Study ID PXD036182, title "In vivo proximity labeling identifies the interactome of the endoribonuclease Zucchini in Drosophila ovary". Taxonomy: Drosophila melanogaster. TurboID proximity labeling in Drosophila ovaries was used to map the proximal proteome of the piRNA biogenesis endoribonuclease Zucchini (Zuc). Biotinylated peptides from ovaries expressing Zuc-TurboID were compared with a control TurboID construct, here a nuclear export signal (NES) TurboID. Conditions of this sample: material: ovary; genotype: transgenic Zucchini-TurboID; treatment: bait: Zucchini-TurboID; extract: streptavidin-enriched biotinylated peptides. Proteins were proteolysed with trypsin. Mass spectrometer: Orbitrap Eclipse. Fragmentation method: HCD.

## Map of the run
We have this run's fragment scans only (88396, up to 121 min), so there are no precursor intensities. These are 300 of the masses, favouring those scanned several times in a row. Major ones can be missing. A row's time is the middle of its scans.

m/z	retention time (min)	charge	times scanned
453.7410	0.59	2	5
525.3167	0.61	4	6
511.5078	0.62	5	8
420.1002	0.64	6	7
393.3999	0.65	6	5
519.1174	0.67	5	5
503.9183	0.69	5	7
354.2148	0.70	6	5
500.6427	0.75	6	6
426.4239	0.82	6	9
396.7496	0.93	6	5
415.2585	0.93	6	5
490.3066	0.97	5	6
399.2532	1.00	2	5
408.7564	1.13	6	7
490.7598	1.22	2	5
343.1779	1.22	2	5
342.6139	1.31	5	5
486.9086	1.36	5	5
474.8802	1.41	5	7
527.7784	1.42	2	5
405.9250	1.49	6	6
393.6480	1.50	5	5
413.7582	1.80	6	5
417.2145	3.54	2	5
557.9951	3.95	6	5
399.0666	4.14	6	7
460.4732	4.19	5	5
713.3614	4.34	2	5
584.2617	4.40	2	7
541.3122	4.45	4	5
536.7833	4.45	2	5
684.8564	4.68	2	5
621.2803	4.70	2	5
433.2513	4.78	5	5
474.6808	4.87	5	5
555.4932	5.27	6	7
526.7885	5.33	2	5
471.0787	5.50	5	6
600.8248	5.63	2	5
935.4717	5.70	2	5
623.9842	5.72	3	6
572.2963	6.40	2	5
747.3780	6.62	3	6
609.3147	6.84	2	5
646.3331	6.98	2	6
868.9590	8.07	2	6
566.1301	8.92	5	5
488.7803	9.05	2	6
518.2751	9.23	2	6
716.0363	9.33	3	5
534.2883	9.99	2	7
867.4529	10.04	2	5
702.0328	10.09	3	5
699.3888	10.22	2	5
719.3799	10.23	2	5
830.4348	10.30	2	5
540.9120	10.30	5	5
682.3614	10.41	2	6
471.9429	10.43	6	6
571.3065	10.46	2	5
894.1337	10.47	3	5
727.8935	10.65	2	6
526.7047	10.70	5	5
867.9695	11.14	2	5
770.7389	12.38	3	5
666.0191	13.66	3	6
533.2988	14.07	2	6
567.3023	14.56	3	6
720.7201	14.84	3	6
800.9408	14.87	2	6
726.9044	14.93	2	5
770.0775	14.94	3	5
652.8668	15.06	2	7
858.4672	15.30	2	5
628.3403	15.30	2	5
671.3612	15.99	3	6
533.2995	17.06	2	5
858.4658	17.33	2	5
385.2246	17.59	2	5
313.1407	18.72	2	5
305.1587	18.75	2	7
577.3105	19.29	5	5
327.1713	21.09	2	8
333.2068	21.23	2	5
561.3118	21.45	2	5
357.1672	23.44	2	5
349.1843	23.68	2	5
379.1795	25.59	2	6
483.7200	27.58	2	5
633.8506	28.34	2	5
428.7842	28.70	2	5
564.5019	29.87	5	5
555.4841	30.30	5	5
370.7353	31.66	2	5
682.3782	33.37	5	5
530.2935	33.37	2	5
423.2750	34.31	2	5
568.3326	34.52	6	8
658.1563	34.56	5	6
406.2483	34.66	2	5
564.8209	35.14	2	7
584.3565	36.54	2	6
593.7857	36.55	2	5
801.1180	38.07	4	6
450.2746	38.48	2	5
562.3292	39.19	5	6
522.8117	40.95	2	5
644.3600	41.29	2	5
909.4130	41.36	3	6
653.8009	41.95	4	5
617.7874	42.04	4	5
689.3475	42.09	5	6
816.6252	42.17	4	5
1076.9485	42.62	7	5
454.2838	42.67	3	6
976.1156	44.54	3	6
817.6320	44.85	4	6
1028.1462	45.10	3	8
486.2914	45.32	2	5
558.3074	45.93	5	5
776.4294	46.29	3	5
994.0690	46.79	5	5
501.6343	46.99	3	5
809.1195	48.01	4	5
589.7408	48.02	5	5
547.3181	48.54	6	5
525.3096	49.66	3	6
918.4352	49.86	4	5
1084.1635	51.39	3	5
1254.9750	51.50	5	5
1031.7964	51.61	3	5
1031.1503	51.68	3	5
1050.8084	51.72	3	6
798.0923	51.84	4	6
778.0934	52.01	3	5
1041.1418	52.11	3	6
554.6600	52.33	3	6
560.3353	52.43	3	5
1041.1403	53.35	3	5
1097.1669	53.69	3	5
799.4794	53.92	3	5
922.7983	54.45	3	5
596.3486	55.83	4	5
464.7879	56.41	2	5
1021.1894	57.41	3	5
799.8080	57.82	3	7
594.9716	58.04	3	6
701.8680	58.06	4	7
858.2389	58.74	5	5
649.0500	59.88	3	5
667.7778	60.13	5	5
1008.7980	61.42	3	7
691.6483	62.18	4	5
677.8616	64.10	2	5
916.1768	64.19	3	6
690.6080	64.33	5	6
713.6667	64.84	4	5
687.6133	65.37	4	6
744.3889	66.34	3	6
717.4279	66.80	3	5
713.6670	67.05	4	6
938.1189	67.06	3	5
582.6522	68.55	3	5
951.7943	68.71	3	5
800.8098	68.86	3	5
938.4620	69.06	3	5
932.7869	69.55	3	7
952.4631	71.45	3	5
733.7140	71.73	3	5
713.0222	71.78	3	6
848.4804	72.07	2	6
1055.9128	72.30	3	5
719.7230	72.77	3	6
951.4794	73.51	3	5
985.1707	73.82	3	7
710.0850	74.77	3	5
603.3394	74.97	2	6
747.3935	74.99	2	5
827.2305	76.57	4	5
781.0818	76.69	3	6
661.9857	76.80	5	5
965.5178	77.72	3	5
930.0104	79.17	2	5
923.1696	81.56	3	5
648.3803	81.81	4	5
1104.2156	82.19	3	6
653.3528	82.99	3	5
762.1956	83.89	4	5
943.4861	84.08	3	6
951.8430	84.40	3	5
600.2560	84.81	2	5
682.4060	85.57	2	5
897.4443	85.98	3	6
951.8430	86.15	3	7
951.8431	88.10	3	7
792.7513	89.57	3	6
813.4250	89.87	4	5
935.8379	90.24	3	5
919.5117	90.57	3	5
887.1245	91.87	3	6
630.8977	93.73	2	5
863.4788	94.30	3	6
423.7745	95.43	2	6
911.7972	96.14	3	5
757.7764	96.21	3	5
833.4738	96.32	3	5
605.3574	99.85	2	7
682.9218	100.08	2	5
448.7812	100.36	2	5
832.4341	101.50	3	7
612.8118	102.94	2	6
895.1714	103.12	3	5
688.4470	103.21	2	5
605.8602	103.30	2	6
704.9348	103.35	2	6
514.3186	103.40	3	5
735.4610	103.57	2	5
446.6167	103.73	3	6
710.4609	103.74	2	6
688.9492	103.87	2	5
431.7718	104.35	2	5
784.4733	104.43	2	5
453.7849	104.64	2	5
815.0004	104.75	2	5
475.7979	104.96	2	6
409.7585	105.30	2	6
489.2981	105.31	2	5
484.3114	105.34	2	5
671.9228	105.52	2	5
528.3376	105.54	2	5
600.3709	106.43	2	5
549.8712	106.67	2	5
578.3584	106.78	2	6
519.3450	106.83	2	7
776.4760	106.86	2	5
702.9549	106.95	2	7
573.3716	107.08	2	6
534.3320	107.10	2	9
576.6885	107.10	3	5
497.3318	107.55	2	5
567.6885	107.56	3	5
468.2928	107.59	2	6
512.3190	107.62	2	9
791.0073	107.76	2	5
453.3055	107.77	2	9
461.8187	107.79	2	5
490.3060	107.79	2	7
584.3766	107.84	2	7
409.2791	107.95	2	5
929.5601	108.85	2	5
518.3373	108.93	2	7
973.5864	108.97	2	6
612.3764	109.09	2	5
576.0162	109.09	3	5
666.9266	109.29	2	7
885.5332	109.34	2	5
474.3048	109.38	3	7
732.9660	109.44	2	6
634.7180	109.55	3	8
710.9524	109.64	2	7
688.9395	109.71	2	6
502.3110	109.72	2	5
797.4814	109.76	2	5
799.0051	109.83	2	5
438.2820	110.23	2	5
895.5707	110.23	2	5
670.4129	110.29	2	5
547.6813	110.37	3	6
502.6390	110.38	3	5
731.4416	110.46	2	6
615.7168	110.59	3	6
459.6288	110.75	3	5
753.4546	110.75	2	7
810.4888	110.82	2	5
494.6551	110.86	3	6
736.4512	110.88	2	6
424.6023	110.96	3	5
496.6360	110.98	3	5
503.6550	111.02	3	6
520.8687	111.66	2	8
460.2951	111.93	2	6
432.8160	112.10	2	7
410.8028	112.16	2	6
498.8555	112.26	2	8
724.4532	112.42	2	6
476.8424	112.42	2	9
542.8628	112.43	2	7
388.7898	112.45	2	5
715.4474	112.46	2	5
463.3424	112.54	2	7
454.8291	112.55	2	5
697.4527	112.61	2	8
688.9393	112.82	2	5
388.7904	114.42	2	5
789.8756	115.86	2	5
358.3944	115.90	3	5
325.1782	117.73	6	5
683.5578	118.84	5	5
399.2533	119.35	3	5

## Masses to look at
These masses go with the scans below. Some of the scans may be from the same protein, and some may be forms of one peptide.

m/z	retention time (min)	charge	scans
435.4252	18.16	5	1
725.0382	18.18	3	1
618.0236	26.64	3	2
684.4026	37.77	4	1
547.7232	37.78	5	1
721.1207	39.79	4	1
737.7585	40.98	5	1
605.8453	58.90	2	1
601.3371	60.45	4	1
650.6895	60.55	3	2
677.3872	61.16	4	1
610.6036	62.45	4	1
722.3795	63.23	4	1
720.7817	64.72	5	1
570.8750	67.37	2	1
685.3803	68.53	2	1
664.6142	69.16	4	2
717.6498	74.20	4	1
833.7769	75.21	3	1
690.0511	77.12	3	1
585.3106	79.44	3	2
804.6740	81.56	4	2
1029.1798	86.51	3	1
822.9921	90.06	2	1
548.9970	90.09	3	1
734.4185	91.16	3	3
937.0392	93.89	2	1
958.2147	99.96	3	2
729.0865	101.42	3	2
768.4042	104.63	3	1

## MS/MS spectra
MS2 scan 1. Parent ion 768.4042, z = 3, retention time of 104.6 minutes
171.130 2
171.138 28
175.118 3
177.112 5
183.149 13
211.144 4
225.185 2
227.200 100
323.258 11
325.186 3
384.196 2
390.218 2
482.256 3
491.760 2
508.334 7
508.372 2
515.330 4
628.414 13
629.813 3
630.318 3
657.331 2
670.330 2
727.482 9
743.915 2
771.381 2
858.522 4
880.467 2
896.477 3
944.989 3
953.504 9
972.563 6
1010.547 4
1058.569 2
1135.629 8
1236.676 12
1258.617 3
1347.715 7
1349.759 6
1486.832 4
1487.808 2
Candidate: ADPINSAFHLTYNMVLNLLR at M+1 - 0.99
Peak annotations: y5 at 628.414 | y10 at 1236.676 | y16++ at 953.504 | y6 at 727.482 | y9 at 1135.629 | y8 at 972.563 | y11 at 1349.759 | y7 at 858.522 | y4 at 515.330 | y12 at 1486.832 | int PIN at 325.186 | y1 at 175.118 | y15++ at 896.477 | y16-NH3++ at 944.989 | y12++ at 743.915 | y18++ at 1058.569

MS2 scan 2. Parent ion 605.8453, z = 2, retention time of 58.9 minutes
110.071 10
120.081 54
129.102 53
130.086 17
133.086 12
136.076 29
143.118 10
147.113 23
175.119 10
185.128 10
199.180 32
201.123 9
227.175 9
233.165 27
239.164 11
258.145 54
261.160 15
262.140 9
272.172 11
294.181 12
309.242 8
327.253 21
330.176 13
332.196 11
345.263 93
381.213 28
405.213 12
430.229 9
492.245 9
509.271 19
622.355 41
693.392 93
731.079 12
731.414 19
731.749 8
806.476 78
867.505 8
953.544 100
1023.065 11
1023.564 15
Candidate: SGIFLALQSFK - 0.99
Peak annotations: y8 at 953.544 | y6 at 693.392 | y7 at 806.476 | Imm-F at 120.081 | b3 at 258.145 | y1-H2O at 129.102 | y5 at 622.355 | y3 at 381.213 | int IF-CO at 233.165 | y1 at 147.113 | y4 at 509.271 | y1-NH3 at 130.086 | int IF at 261.160 | y2 at 294.181 | b4 at 405.213 | int FLA at 332.196 | int LA at 185.128 | y4-NH3 at 492.245

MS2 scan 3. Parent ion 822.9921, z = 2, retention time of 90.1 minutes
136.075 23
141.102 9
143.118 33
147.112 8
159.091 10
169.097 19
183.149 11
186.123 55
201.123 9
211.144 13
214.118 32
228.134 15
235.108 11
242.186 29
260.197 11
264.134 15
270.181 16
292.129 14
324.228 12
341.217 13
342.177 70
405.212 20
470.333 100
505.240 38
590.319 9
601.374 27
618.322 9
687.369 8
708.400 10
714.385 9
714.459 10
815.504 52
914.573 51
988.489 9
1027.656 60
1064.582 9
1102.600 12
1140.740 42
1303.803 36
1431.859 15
Candidate: NVQYILVTLMPILK - 0.99
Peak annotations: y4 at 470.333 | b3 at 342.177 | y9 at 1027.656 | a2 at 186.123 | y7 at 815.504 | y8 at 914.573 | y10 at 1140.740 | b4 at 505.240 | y11 at 1303.803 | b2 at 214.118 | y2-H2O at 242.186 | y5 at 601.374 | Imm-Y at 136.075 | int QYI at 405.212 | int QY-CO at 264.134 | int VQ at 228.134 | y12 at 1431.859 | int QY at 292.129 | int PI at 211.144 | int PIL at 324.228 | y2 at 260.197 | int PI-CO at 183.149 | y6 at 714.459 | b5 at 618.322 | int VT at 201.123 | b6-NH3 at 714.385 | y1 at 147.112

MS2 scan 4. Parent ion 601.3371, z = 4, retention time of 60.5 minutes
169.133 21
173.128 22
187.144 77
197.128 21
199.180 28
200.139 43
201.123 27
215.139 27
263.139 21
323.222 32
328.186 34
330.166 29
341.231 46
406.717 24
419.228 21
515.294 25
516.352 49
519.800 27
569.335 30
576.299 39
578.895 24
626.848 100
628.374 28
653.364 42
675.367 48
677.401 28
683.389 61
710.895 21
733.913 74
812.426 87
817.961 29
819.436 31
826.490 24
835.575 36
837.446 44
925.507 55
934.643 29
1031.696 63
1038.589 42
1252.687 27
Candidate: NPLKAEPSVTIDVLLHVSEAAAK - 0.99
Peak annotations: y12++ at 626.848 | y8 at 812.426 | int TI-CO at 187.144 | y14++ at 733.913 | y13++ at 683.389 | y9 at 925.507 | y7 at 675.367 | b8 at 837.446 | y2-H2O at 200.139 | y10 at 1038.589 | b6 at 653.364 | y6 at 576.299 | int IDV at 328.186 | b8-H2O at 819.436 | y11++ at 569.335 | int TID at 330.166 | y16-H2O++ at 817.961 | y2-NH3 at 201.123 | int TI at 215.139 | y12 at 1252.687 | y10++ at 519.800 | y8++ at 406.717 | b8++ at 419.228 | int TI-H2O at 197.128

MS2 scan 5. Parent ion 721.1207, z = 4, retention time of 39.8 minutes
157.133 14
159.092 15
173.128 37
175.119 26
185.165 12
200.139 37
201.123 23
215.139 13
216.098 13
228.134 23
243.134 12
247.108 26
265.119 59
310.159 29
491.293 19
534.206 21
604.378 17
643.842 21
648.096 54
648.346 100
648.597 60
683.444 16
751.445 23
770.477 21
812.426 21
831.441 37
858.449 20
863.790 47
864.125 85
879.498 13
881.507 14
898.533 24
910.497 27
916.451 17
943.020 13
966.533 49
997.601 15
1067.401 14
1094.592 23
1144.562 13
Candidate: EYPGSQMSRLSIYFKQSQFITSKR - 0.90
Peak annotations: y22++++ M+1 at 648.346 | y22+++ M+1 at 864.125 | y22++++ M+2 at 648.597 | a2 at 265.119 | y22++++ at 648.096 | y8 at 966.533 | y22+++ at 863.790 | y21+++ at 831.441 | y1 at 175.119 | y9 at 1094.592 | y6 at 751.445 | y20+++ at 812.426 | y14-NH3++ at 858.449 | y4 at 491.293 | y5 at 604.378 | y7 at 879.498

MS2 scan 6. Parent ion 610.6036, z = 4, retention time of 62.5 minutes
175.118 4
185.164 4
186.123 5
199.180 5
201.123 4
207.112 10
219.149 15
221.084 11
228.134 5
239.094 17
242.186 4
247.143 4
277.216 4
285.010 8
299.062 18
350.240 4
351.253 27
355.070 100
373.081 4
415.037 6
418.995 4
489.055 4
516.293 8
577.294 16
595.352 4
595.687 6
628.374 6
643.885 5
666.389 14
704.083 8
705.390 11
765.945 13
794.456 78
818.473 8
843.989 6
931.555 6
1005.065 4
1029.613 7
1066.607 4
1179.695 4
Candidate: ESILNVLQRDQVLIIKGATGSGK - 0.90
Peak annotations: y7 at 577.294 | y19+++ at 666.389 | y8 at 705.390 | y20+++ at 704.083 | y9 at 818.473 | y18+++ at 628.374 | y10 at 931.555 | y17+++ M+1 at 595.687 | y2-H2O at 186.123 | b20-NH3++ at 1066.607 | y17+++ at 595.352

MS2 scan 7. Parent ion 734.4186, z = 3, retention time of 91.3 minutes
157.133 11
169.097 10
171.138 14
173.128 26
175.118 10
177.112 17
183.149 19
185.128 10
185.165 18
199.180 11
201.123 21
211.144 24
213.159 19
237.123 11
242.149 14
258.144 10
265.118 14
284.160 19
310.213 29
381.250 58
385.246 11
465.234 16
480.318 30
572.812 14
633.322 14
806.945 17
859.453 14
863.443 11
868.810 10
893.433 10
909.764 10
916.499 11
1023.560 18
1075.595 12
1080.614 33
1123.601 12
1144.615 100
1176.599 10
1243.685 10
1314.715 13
Candidate: LSTYLPIVAVPAIFTM(ox)LAHK - 0.90
Peak annotations: y10 at 1144.615 | int PIVA at 381.250 | y10-CH4SO at 1080.614 | int PIVAV at 480.318 | int PIV at 310.213 | a2 at 173.128 | b2 at 201.123 | b3-H2O at 284.160 | b4 at 465.234 | y10++ at 572.812 | y12 at 1314.715 | y7 at 863.443 | y11 at 1243.685

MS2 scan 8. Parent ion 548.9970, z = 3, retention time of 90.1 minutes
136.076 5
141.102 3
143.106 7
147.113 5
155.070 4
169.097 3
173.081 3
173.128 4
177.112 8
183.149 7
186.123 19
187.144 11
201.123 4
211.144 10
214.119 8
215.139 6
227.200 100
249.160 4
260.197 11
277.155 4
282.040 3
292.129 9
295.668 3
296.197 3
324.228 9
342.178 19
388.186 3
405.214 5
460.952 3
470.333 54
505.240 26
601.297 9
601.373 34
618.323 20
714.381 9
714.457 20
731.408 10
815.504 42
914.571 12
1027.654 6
Same neutral mass as scan 3, at another charge and at about the same time. Recurring here: scan 3's y1, y2, y4, y5, y6, y7, y8 and y9.
Candidate: NVQYILVTLMPILK - 0.99
Peak annotations: y4 at 470.333 | y7 at 815.504 | y5 at 601.373 | b4 at 505.240 | b5 at 618.323 | y6 at 714.457 | a2 at 186.123 | b3 at 342.178 | y8 at 914.571 | y2 at 260.197 | y3++ at 187.144 | b6 at 731.408 | int PI at 211.144 | b5-NH3 at 601.297 | b6-NH3 at 714.381 | int QY at 292.129 | int PIL at 324.228 | b2 at 214.119 | int PI-CO at 183.149 | int TL at 215.139 | y9 at 1027.654 | int QYI at 405.214 | y1 at 147.113 | Imm-Y at 136.076 | int VT-CO at 173.128 | int VT at 201.123 | int YI at 277.155 | int YI-CO at 249.160

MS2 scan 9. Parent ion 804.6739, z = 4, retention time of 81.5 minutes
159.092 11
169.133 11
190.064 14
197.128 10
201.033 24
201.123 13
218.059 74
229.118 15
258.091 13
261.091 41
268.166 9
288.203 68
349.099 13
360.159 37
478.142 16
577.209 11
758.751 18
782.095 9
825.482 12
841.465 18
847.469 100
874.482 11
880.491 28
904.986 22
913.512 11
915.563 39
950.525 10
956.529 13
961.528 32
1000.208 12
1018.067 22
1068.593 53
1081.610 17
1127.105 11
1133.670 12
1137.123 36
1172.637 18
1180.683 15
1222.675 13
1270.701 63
Candidate: GC(cam)MEVVPVAHTLITQISSIRVYFPNDLR - 0.90
Peak annotations: y22+++ at 847.469 | b2 at 218.059 | y2 at 288.203 | y22++ at 1270.701 | y18++ at 1068.593 | int ME at 261.091 | int MEV at 360.159 | y19++ at 1137.123 | y16++ at 961.528 | y23+++ at 880.491 | y15++ at 904.986 | y17++ at 1018.067 | y20++ at 1172.637 | b4 at 478.142 | int EV at 229.118 | a2 at 190.064 | int IS at 201.123 | y25+++ at 956.529 | b3 at 349.099 | y26+++ at 1000.208 | int VP-CO at 169.133 | y24+++ at 913.512 | b5 at 577.209 | int VP at 197.128 | y20+++ at 782.095 | int PVA at 268.166

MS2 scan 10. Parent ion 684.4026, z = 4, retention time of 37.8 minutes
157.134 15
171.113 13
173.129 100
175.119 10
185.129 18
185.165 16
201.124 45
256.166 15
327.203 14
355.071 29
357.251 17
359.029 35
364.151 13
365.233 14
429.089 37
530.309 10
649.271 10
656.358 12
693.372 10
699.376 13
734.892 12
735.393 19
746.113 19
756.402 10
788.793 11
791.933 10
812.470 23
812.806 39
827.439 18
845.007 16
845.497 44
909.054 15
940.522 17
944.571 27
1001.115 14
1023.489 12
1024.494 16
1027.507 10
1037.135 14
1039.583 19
Candidate: TVVAEYAIAKSLAAKQRVIYTTPIK - 0.90
Peak annotations: a2 at 173.129 | b2 at 201.124 | y23+++ at 845.497 | y22+++ M+1 at 812.806 | y17++ at 944.571 | y22+++ at 812.470 | y3 at 357.251 | y15++ at 845.007 | int AIA at 256.166 | y16++ at 909.054 | y18++ at 1001.115 | int AEY at 364.151 | y21+++ at 788.793

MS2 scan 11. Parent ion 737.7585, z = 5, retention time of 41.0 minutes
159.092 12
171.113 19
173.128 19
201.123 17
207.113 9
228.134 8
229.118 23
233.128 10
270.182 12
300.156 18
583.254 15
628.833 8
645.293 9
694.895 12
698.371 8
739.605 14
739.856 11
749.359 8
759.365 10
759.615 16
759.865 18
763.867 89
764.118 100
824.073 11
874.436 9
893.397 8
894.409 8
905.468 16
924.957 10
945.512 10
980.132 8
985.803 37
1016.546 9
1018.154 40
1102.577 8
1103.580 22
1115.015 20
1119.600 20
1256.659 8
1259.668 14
Candidate: GIVEAYPPLC(cam)DIKGC(cam)YTAQYEHTIMLRPTC(cam)K - 0.90
Peak annotations: y25+++ at 1018.154 | y24+++ at 985.803 | y18++ at 1115.015 | y9 at 1119.600 | b2 at 171.113 | int VEA at 300.156 | y7 at 905.468 | int PPLC(cam)D at 583.254 | b3 at 270.182 | y20+++ at 824.073 | y15++ at 924.957 | y14++ at 874.436 | y10++ at 628.833 | y9-NH3 at 1102.577 | y10 at 1256.659

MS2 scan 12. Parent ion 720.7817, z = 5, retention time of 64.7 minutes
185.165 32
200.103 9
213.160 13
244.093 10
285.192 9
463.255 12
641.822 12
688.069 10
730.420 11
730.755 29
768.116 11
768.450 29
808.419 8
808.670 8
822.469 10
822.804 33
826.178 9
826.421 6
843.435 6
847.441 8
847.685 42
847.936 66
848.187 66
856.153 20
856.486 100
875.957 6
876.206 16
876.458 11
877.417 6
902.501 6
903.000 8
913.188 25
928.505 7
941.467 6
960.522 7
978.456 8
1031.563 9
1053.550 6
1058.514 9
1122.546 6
Candidate: VLSAGARSGIFLALQSFKQEVDYAC(cam)RGPVQGFK - 0.60
Peak annotations: a2 at 185.165 | b2 at 213.160 | y11++ at 641.822 | y18++ at 1058.514 | y16++ at 941.467 | y15++ at 877.417 | y19++ at 1122.546

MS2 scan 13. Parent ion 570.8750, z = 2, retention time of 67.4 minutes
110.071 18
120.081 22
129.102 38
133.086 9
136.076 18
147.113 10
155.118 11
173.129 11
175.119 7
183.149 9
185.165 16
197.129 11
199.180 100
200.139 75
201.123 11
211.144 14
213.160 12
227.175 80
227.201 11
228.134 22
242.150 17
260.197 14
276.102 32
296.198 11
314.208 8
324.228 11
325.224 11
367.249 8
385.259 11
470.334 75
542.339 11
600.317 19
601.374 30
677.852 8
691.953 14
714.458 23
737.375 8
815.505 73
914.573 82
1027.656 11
Compared with scan 8, the neutral mass is about 504.23 Da lighter. Recurring here: scan 8's y1, y2, y4, y5, y6, y7, y8 and y9. Moved by the same mass: that scan's b6 to 227.175 (b2 here).
Candidate: ILVTLMPILK - 0.99
Peak annotations: a2 at 199.180 | y8 at 914.573 | b2 at 227.175 | y4 at 470.334 | y7 at 815.505 | y1-H2O at 129.102 | y5 at 601.374 | y6 at 714.458 | int LV-CO at 185.165 | int PI at 211.144 | y2 at 260.197 | int LV at 213.160 | int PIL at 324.228 | int VT at 201.123 | y9 at 1027.656 | int VT-CO at 173.129 | int LVT-H2O at 296.198 | y1 at 147.113 | int PI-CO at 183.149 | int LVT at 314.208

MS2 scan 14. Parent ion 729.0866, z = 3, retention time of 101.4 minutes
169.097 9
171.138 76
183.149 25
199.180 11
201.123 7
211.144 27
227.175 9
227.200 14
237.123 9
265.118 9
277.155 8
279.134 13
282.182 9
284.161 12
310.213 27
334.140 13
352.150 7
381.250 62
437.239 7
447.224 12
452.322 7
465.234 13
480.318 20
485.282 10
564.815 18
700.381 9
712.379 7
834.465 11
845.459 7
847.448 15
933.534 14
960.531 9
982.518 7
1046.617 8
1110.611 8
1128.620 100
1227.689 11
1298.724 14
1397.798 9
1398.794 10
Against scan 7, the neutral mass is about 16.00 Da lighter. Shared peaks include that scan's b2 and b4. Moved by the same mass, divided by the ion's charge: that scan's y7 to 847.448, y10 to 1128.620, y10++ to 564.815, y11 to 1227.689, y12 to 1298.724.
Candidate: LSTYLPIVAVPAIFTMLAHK - 0.90
Peak annotations: y10 at 1128.620 | int PIVA at 381.250 | int PIV at 310.213 | int PIVAV at 480.318 | y10++ at 564.815 | y7 at 847.448 | y12 at 1298.724 | y17-H2O++ at 933.534 | int STY-H2O at 334.140 | b4 at 465.234 | b3-H2O at 284.161 | b4-H2O at 447.224 | y11 at 1227.689 | y13 M+1 at 1398.794 | y8 at 960.531 | int PAI at 282.182 | y13 at 1397.798 | y6 at 700.381 | y10-H2O at 1110.611 | int STY at 352.150 | a4 at 437.239 | b2 at 201.123

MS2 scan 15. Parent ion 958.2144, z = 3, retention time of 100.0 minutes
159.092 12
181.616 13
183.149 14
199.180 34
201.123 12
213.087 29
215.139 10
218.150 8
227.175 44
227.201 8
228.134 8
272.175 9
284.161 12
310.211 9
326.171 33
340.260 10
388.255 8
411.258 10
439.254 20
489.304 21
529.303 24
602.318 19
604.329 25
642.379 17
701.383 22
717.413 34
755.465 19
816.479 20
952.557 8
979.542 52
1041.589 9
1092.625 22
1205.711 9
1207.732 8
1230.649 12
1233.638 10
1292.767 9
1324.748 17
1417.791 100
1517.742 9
Candidate: IILSTNIGQTSITIPDLLYVIDTGLAK - 0.99
Peak annotations: y13 at 1417.791 | y9 at 979.542 | b2 at 227.175 | y7 at 717.413 | a2 at 199.180 | int IPD at 326.171 | int PD at 213.087 | y6 at 604.329 | y10 at 1092.625 | int PDLLYV at 701.383 | y5 at 489.304 | int IPDL at 439.254 | y8 at 816.479 | b7 at 755.465 | int PDLLY at 602.318 | b6 at 642.379 | b13-H2O at 1324.748 | y2-NH3 at 201.123 | b3 at 340.260 | int IT at 215.139 | y11 at 1205.711 | b10 at 1041.589 | y4 at 388.255 | int NI at 228.134 | y2 at 218.150

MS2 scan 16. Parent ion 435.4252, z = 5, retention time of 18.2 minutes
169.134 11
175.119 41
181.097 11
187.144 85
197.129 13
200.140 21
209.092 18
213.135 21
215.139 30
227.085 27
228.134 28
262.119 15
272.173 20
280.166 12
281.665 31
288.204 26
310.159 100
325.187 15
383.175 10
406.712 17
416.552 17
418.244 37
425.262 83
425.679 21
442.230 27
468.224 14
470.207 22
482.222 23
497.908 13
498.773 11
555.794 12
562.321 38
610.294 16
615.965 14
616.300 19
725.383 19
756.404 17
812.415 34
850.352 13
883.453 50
Candidate: LTIK(bio)DEHNIASYHHIR - 0.80
Peak annotations: a2 at 187.144 | y3 at 425.262 | y7 at 883.453 | y1 at 175.119 | y4 at 562.321 | y6 at 812.415 | y4++ at 281.665 | b2 at 215.139 | int NI at 228.134 | y7++ at 442.230 | y2 at 288.204 | int K(bio)D at 470.207 | y3++ at 213.135 | int NI-CO at 200.140 | y13+++ M+1 at 616.300 | y5 at 725.383 | y10+++ at 416.552 | y6++ at 406.712 | y13+++ at 615.965 | b2-H2O at 197.129 | y12+++ at 497.908 | y9++ at 555.794 | y8++ at 498.773

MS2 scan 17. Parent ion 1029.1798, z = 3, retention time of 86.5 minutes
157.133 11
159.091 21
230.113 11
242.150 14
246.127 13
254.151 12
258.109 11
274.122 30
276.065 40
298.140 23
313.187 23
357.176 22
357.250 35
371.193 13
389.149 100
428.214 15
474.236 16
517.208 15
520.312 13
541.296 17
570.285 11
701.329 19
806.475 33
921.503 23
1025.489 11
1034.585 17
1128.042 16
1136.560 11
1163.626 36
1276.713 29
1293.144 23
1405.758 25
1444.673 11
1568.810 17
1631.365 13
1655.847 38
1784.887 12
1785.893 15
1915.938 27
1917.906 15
Candidate: LC(cam)DIGAAIQEVMESYEIELDGKTYPIK - 0.99
Peak annotations: b3 at 389.149 | int C(cam)D at 276.065 | y14 at 1655.847 | y10 at 1163.626 | y3 at 357.250 | y7 at 806.475 | b2 at 274.122 | y11 at 1276.713 | y16 at 1915.938 | y12 at 1405.758 | int AIQ at 313.187 | y8 at 921.503 | int QEV at 357.176 | b7 at 701.329 | y13 at 1568.810 | y9 at 1034.585 | y19-NH3++ at 1128.042 | y15 M+1 at 1785.893 | int IQ at 242.150 | a2 at 246.127 | y4 at 520.312 | int IQE at 371.193 | y15 at 1784.887 | int QE-CO at 230.113 | int QE at 258.109 | y19++ at 1136.560

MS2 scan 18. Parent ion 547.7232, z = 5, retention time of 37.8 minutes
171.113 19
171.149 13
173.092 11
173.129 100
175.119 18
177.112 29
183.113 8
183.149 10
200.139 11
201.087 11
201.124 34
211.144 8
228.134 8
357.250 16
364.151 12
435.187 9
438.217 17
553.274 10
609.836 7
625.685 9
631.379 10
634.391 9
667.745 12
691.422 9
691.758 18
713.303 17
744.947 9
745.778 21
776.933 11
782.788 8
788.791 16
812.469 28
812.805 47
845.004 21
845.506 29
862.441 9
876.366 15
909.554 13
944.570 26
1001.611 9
Same neutral mass as scan 10, at another charge and at about the same time. Recurring here: scan 10's b2, y3, y15++, y17++, y21+++ and y22+++.
Candidate: TVVAEYAIAKSLAAKQRVIYTTPIK - 0.90
Peak annotations: a2 at 173.129 | y22+++ M+1 at 812.805 | b2 at 201.124 | y15++ M+1 at 845.506 | y22+++ at 812.469 | y17++ at 944.570 | y20+++ at 745.778 | y15++ at 845.004 | int VA at 171.113 | y19+++ M+1 at 691.758 | y21+++ at 788.791 | y3 at 357.250 | int AEY at 364.151 | y18+++ at 667.745 | int AE-CO at 173.092 | int AE at 201.087 | int AK at 200.139 | int PI-CO at 183.149 | int AEYA at 435.187 | y13++ at 744.947 | y19+++ at 691.422 | b2-H2O at 183.113 | int PI at 211.144

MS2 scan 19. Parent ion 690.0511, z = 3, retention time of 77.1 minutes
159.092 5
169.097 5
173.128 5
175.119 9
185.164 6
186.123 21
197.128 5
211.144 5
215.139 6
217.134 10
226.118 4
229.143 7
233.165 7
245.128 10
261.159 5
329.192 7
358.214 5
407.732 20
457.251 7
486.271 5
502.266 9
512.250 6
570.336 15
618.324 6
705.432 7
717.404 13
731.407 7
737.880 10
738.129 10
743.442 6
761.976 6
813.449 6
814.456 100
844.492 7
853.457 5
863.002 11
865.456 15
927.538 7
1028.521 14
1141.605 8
Candidate: (pyro)-QWITKPQYLLPFLQPGR - 0.99
Peak annotations: y7 at 814.456 | y7++ at 407.732 | y5 at 570.336 | b7 at 865.456 | b8 at 1028.521 | y6 at 717.404 | int PF at 245.128 | int PF-CO at 217.134 | y1 at 175.119 | int PQYL at 502.266 | b9 at 1141.605 | y3 at 329.192 | y4 at 457.251 | y8 at 927.538 | int FL-CO at 233.165 | b4 at 512.250 | int IT at 215.139 | int LP at 211.144 | int FL at 261.159 | int PFLQ at 486.271 | int IT-H2O at 197.128 | Imm-W at 159.092 | int LPF at 358.214 | int PQ at 226.118

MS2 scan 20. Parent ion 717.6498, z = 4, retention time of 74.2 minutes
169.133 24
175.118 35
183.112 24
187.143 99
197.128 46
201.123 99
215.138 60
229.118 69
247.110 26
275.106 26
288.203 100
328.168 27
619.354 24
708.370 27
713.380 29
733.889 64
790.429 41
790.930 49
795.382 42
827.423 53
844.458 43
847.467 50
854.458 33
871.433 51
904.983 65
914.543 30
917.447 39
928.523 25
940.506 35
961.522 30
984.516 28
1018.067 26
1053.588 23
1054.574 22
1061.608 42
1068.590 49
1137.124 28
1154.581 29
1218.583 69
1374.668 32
Relative to scan 9, this peptide measures about 348.10 Da lighter. Shared peaks include that scan's y2, y15++, y16++, y17++, y18++, y19++ and y22+++. Moved by the same mass: scan 9's b5 to 229.118 (b2 here).
Candidate: EVVPVAHTLITQISSIRVYFPNDLR - 0.99
Peak annotations: y2 at 288.203 | int TL-CO at 187.143 | a2 at 201.123 | b2 at 229.118 | y15++ at 904.983 | y12++ at 733.889 | int TL at 215.138 | y22+++ at 847.467 | y13++ M+1 at 790.930 | y18++ at 1068.590 | int VP at 197.128 | y13++ at 790.429 | y1 at 175.118 | y14++ at 854.458 | y16++ at 961.522 | y19++ at 1137.124 | y17++ at 1018.067 | b9-H2O at 928.523 | int VP-CO at 169.133 | int PVAHTL at 619.354

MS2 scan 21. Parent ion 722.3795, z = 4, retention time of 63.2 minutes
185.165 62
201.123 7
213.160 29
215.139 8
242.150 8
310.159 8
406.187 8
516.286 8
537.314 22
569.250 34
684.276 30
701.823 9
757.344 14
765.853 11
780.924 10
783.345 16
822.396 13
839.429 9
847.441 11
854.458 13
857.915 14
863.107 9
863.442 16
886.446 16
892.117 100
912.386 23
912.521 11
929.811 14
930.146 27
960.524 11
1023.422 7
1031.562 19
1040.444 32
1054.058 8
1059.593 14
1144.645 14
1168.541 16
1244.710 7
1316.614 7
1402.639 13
Candidate: VLSAGARSGIFLALQSFKQEVDYAC(cam)R - 0.99
Peak annotations: y24+++ at 892.117 | a2 at 185.165 | y4 at 569.250 | y8 at 1040.444 | y5 at 684.276 | b2 at 213.160 | y25+++ M+1 at 930.146 | y7 at 912.386 | y6 at 783.345 | y9 at 1168.541 | y23+++ M+1 at 863.442 | y12-NH3++ at 757.344 | b11 at 1059.593 | y25+++ at 929.811 | y14++ at 857.915 | y13++ at 822.396 | y11 at 1402.639 | b10 at 912.521 | y12++ at 765.853 | y22+++ at 839.429 | y11++ at 701.823 | y23+++ at 863.107 | y3 at 406.187 | int LQ at 242.150 | int LS at 201.123 | y8-NH3 at 1023.422

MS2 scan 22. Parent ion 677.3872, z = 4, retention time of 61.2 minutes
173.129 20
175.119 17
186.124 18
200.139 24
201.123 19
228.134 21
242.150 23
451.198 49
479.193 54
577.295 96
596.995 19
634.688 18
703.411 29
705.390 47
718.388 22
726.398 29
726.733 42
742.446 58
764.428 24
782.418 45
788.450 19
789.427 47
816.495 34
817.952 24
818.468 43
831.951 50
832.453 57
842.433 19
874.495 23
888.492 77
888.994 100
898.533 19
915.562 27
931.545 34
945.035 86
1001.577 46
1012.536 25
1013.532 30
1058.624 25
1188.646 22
Against scan 6, the neutral mass is about 267.13 Da heavier. Recurring here: scan 6's y7, y8 and y9.
Candidate: (pyro)-QRESILNVLQRDQVLIIKGATGSGK - 0.90
Peak annotations: b15++ M+1 at 888.994 | y7 at 577.295 | b16++ at 945.035 | b15++ at 888.492 | b14++ M+1 at 832.453 | b14++ at 831.951 | y8 at 705.390 | b17++ at 1001.577 | b13++ at 782.418 | y9 at 818.468 | b12++ at 718.388 | y2-H2O at 186.124

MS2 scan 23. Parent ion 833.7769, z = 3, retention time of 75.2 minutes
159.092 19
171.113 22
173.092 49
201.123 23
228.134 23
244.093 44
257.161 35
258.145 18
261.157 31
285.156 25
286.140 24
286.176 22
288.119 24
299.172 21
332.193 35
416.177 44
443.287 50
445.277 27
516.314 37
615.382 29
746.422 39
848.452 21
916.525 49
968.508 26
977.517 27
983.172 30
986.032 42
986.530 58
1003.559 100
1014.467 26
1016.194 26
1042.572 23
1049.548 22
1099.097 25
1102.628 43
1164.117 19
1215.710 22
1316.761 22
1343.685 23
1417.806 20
Candidate: TADQISSLEHTTLVSGLMVALAGGK - 0.99
Peak annotations: y11 at 1003.559 | y11-NH3 at 986.530 | y10 at 916.525 | b2 at 173.092 | b4 at 416.177 | int DQ at 244.093 | y12 at 1102.628 | y20++ at 986.032 | y8 at 746.422 | y6 at 516.314 | y4 at 332.193 | y3 at 261.157 | y7 at 615.382 | y5 at 445.277 | y20-NH3++ at 977.517 | b3 at 288.119 | int IS at 201.123 | y21++ at 1042.572 | int GL at 171.113 | y13 at 1215.710 | y14 at 1316.761 | int LAGG at 299.172 | y15 at 1417.806 | y23++ at 1164.117 | int SGL at 258.145

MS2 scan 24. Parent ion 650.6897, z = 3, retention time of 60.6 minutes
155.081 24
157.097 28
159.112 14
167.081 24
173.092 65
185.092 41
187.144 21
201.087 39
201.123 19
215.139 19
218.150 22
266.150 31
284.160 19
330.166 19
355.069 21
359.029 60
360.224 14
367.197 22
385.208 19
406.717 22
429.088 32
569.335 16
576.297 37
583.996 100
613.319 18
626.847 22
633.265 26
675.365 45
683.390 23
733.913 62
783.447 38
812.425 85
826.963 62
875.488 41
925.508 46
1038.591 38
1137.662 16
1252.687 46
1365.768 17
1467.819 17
Compared with scan 4, the neutral mass is about 452.27 Da lighter. The peaks in common include scan 4's y8++, y9, y10, y11++, y12, y12++, y13++ and y14++. Moved by the same mass: scan 4's b6 to 201.087 (b2 here).
Candidate: AEPSVTIDVLLHVSEAAAK - 0.99
Peak annotations: y17+++ at 583.996 | y8 at 812.425 | a2 at 173.092 | y16++ at 826.963 | y14++ at 733.913 | y9 at 925.508 | y12 at 1252.687 | y7 at 675.365 | y17++ at 875.488 | int PS at 185.092 | b2 at 201.087 | y10 at 1038.591 | y15++ at 783.447 | y6 at 576.297 | int PSV-H2O at 266.150 | int PS-CO at 157.097 | int PS-H2O at 167.081 | y13++ at 683.390 | y2 at 218.150 | y8++ at 406.717 | y12++ at 626.847 | int TI-CO at 187.144 | int PSVT at 385.208 | y2-NH3 at 201.123 | int TID at 330.166 | int TI at 215.139 | int PSV at 284.160 | int PSVTID at 613.319 | y13 at 1365.768 | y11++ at 569.335 | y11 at 1137.662 | y4 at 360.224

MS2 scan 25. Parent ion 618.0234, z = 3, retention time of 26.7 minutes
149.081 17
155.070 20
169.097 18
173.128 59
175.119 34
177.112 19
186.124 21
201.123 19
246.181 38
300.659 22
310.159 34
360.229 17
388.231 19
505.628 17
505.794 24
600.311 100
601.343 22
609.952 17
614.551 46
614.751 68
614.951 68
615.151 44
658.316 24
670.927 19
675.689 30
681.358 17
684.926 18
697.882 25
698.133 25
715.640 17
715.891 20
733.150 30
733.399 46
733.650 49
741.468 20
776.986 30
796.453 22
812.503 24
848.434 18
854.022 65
Candidate: not identified

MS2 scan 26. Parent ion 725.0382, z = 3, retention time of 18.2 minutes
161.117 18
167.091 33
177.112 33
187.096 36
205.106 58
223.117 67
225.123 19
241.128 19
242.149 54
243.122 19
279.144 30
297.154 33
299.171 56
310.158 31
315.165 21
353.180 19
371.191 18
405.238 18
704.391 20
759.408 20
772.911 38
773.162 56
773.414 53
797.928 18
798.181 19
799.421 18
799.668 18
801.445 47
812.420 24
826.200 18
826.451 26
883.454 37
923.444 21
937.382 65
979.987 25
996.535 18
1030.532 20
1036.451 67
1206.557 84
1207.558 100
Candidate: LTIK(bio)DEHNIASYHHIR - 0.35
Peak annotations: y7 at 883.454 | y14++ at 979.987 | y6 at 812.420 | y13++ at 923.444 | y8 at 996.535

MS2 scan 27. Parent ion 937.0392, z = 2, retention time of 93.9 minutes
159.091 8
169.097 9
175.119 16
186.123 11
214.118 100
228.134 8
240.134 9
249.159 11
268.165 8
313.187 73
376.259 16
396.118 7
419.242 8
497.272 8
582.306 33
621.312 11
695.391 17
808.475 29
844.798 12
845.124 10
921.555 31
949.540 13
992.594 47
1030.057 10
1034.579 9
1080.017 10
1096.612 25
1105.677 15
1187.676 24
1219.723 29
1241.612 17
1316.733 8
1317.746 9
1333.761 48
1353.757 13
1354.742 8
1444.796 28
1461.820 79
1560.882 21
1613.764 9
Candidate: VNVVQNNLALLIYLMR - 0.99
Peak annotations: b2 at 214.118 | y12 at 1461.820 | b3 at 313.187 | y11 at 1333.761 | y8 at 992.594 | y4 at 582.306 | y7 at 921.555 | y6 at 808.475 | y10 at 1219.723 | y12-NH3 at 1444.796 | y13 at 1560.882 | y5 at 695.391 | y1 at 175.119 | y9 at 1105.677 | a2 at 186.123 | y11-NH3 M+1 at 1317.746 | y3 at 419.242 | int VQ at 228.134 | y11-NH3 at 1316.733

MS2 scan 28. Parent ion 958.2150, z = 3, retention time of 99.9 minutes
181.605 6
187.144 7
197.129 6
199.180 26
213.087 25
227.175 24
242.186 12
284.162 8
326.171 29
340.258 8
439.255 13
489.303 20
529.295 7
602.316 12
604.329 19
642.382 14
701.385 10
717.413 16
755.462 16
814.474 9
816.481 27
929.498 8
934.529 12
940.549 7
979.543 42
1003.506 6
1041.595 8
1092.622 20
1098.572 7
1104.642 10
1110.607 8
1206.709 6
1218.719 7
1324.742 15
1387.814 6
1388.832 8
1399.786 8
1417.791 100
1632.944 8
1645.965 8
Same precursor as scan 15 and at about the same time. The peaks in common include scan 15's b10, y5, y6, y7, y8, y9, y10 and y13.
Candidate: IILSTNIGQTSITIPDLLYVIDTGLAK - 0.99
Peak annotations: y13 at 1417.791 | y9 at 979.543 | int IPD at 326.171 | y8 at 816.481 | a2 at 199.180 | int PD at 213.087 | b2 at 227.175 | y10 at 1092.622 | y5 at 489.303 | y6 at 604.329 | b7 at 755.462 | y7 at 717.413 | b13-H2O at 1324.742 | b6 at 642.382 | int IPDL at 439.255 | int PDLLY at 602.316 | int PDLLYV at 701.385 | b10 at 1041.595 | b11-H2O at 1110.607 | b3 at 340.258 | y13-H2O at 1399.786 | b9 at 940.549

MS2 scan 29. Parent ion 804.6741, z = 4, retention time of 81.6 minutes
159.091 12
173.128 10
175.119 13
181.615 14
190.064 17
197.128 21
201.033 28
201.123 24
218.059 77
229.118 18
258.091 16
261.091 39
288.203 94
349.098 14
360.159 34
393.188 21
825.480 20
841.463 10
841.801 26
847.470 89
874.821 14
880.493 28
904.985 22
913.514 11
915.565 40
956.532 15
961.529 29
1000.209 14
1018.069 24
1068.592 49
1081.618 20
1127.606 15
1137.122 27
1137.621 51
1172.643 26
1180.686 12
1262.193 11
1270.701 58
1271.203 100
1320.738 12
Same precursor as scan 9 and at about the same time. Shared peaks include scan 9's y19++, y20++, y22++, y22+++, y23+++, y24+++, y25+++ and y26+++.
Candidate: GC(cam)MEVVPVAHTLITQISSIRVYFPNDLR - 0.90
Peak annotations: y22++ M+1 at 1271.203 | y2 at 288.203 | y22+++ at 847.470 | b2 at 218.059 | y22++ at 1270.701 | y19++ M+1 at 1137.621 | y18++ at 1068.592 | int ME at 261.091 | int MEV at 360.159 | y16++ at 961.529 | y23+++ at 880.493 | y19++ at 1137.122 | y20++ at 1172.643 | int IS at 201.123 | y17++ at 1018.069 | y15++ at 904.985 | int VP at 197.128 | int EV at 229.118 | a2 at 190.064 | y25+++ at 956.532 | y26+++ at 1000.209 | b3 at 349.098 | y1 at 175.119 | y24+++ at 913.514 | y22-NH3++ at 1262.193 | int IS-CO at 173.128

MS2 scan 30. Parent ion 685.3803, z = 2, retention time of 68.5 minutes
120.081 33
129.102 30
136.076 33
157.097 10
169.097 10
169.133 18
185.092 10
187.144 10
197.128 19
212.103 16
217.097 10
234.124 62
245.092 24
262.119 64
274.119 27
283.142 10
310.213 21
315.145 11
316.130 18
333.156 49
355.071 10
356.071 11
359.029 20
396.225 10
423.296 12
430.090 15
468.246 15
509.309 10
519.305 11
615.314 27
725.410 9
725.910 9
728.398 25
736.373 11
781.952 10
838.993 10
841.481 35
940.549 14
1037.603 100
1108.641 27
Candidate: NFAPVIIFSFSK - 0.99
Peak annotations: y9 at 1037.603 | b2 at 262.119 | a2 at 234.124 | b3 at 333.156 | y7 at 841.481 | Imm-F at 120.081 | y1-H2O at 129.102 | y5 at 615.314 | y10 at 1108.641 | y6 at 728.398 | b2-NH3 at 245.092 | int PVI at 310.213 | int PV at 197.128 | b3-NH3 at 316.130 | int PV-CO at 169.133 | y4 at 468.246 | y8 at 940.549 | int PVII at 423.296 | y9++ at 519.305 | b3-H2O at 315.145 | int AP at 169.097

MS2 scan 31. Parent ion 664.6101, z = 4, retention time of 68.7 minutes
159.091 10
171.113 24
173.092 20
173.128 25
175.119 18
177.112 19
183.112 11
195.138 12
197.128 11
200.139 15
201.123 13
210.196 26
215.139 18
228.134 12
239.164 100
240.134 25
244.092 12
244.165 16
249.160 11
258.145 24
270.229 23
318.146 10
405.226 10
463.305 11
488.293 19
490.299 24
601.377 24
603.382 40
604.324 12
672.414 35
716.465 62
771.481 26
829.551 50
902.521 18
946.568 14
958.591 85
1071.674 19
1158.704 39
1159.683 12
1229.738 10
Relative to scan 23, this peptide measures about 156.10 Da heavier. The peaks in common include scan 23's b2. Shifted by that mass: scan 23's y4 to 488.293 (y5 here), y5 to 601.377 (y6 here), y6 to 672.414 (y7 here), y7 to 771.481 (y8 here), y8 to 902.521 (y9 here).
Candidate: TADQISSLEHTTLVSGLMVALAGGKR - 0.90
Peak annotations: y7 at 672.414 | y8 at 771.481 | y6 at 601.377 | b2 at 173.092 | y5 at 488.293 | y9 at 902.521 | y1 at 175.119
Probable co-eluting peptide: VASIEILLTTIR (2+, m/z 664.91): b2 at 171.113 | b3 at 258.145 | y4 at 490.299 | y5 at 603.382 | y6 at 716.465 | y7 at 829.551 | y8 at 958.591 | y9 at 1071.674 | y10 at 1158.704 | y11 at 1229.738

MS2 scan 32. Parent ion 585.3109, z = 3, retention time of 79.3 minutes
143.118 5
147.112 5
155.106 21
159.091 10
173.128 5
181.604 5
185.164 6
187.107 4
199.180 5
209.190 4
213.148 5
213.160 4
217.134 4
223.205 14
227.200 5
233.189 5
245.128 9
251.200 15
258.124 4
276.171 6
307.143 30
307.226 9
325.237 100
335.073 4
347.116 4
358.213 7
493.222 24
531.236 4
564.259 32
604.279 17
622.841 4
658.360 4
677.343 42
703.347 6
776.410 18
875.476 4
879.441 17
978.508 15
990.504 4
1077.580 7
Candidate: FKPFLMDVVLAWC(cam)K - 0.99
Peak annotations: y5 at 677.343 | y4 at 564.259 | y2 at 307.143 | y3 at 493.222 | y6 at 776.410 | b7 at 879.441 | int PFLMD at 604.279 | b8 at 978.508 | Imm-W at 159.091 | int PF at 245.128 | int PFL at 358.213 | b9 at 1077.580 | b2 at 276.171 | int PFLMDV at 703.347 | int VL-CO at 185.164 | y1 at 147.112 | int VL at 213.160 | int WC(cam) at 347.116 | int AW at 258.124 | y7 at 875.476 | b11-NH3++ at 622.841 | y8 at 990.504 | int PF-CO at 217.134 | int LAWC(cam) at 531.236

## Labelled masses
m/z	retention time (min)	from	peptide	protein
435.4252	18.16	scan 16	LTIK(bio)DEHNIASYHHIR (uncertain)	Mtr4, if the peptide is right
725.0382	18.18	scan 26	LTIK(bio)DEHNIASYHHIR (only a guess)	Mtr4, if the peptide is right
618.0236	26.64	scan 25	unknown	-
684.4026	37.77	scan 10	TVVAEYAIAKSLAAKQRVIYTTPIK	Mtr4
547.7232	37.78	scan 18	TVVAEYAIAKSLAAKQRVIYTTPIK	Mtr4
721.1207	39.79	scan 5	EYPGSQMSRLSIYFKQSQFITSKR	rpk
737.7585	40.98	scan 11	GIVEAYPPLC(cam)DIKGC(cam)YTAQYEHTIMLRPTC(cam)K	und
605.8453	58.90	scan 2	SGIFLALQSFK	rpk
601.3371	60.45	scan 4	NPLKAEPSVTIDVLLHVSEAAAK	Mtr4
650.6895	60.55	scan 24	AEPSVTIDVLLHVSEAAAK	Mtr4
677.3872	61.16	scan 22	(pyro)-QRESILNVLQRDQVLIIKGATGSGK	FI18001p1 (Q9VX63)
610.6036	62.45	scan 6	ESILNVLQRDQVLIIKGATGSGK	FI18001p1 (Q9VX63)
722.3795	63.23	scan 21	VLSAGARSGIFLALQSFKQEVDYAC(cam)R	rpk
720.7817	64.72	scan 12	VLSAGARSGIFLALQSFKQEVDYAC(cam)RGPVQGFK (uncertain)	rpk, if the peptide is right
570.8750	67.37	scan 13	ILVTLMPILK	Gp210
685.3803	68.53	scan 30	NFAPVIIFSFSK	Mtr4
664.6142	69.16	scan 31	TADQISSLEHTTLVSGLMVALAGGKR	FI18001p1 (Q9VX63)
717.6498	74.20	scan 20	EVVPVAHTLITQISSIRVYFPNDLR	Mtr4
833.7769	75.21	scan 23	TADQISSLEHTTLVSGLMVALAGGK	FI18001p1 (Q9VX63)
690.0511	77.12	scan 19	(pyro)-QWITKPQYLLPFLQPGR	Mtr4
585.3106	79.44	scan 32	FKPFLMDVVLAWC(cam)K	Mtr4
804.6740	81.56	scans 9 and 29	GC(cam)MEVVPVAHTLITQISSIRVYFPNDLR	Mtr4
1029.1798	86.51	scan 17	LC(cam)DIGAAIQEVMESYEIELDGKTYPIK	und
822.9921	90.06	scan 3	NVQYILVTLMPILK	Gp210
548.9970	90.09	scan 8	NVQYILVTLMPILK	Gp210
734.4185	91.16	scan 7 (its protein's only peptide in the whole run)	LSTYLPIVAVPAIFTM(ox)LAHK	Tmem126 (rests on one peptide)
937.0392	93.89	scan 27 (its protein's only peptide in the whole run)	VNVVQNNLALLIYLMR	Taf6 (rests on one peptide)
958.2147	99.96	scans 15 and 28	IILSTNIGQTSITIPDLLYVIDTGLAK	FI18001p1 (Q9VX63)
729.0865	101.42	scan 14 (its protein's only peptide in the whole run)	LSTYLPIVAVPAIFTMLAHK	Tmem126 (rests on one peptide)
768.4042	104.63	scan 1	ADPINSAFHLTYNMVLNLLR at M+1	Mtr4

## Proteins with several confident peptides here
- Scans 1, 4, 9, 10, 18, 19, 20, 24, 29, 30 and 32: 9 peptides of RNA helicase (Mtr4, Q9Y134). These scans cover residues 180-204, 401-412, 572-591, 658-674, 702-724, 737-764 and 975-988 of its 1055 residues. Scans 16 and 26 may belong here too.
- Scans 2, 5 and 21: 3 peptides of Ripped pocket, isoform B (rpk, A0A0B4K691). These scans cover residues 283-308 and 496-519 of its 568 residues. Scan 12 may belong here too.
- Scans 3, 8 and 13: 2 peptides of Nuclear pore membrane glycoprotein 210 (Gp210, A1Z6H7). These scans cover residues 1344-1357 of its 1876 residues.
- Scans 6, 15, 22, 23, 28 and 31: 5 peptides of FI18001p1 (Dmel\CG8915, Q9VX63). These scans cover residues 214-238, 517-543 and 860-885 of its 976 residues.
- Scans 11 and 17: 2 peptides of Methionine aminopeptidase 2 (und, O61540). These scans cover residues 267-293 and 409-439 of its 448 residues.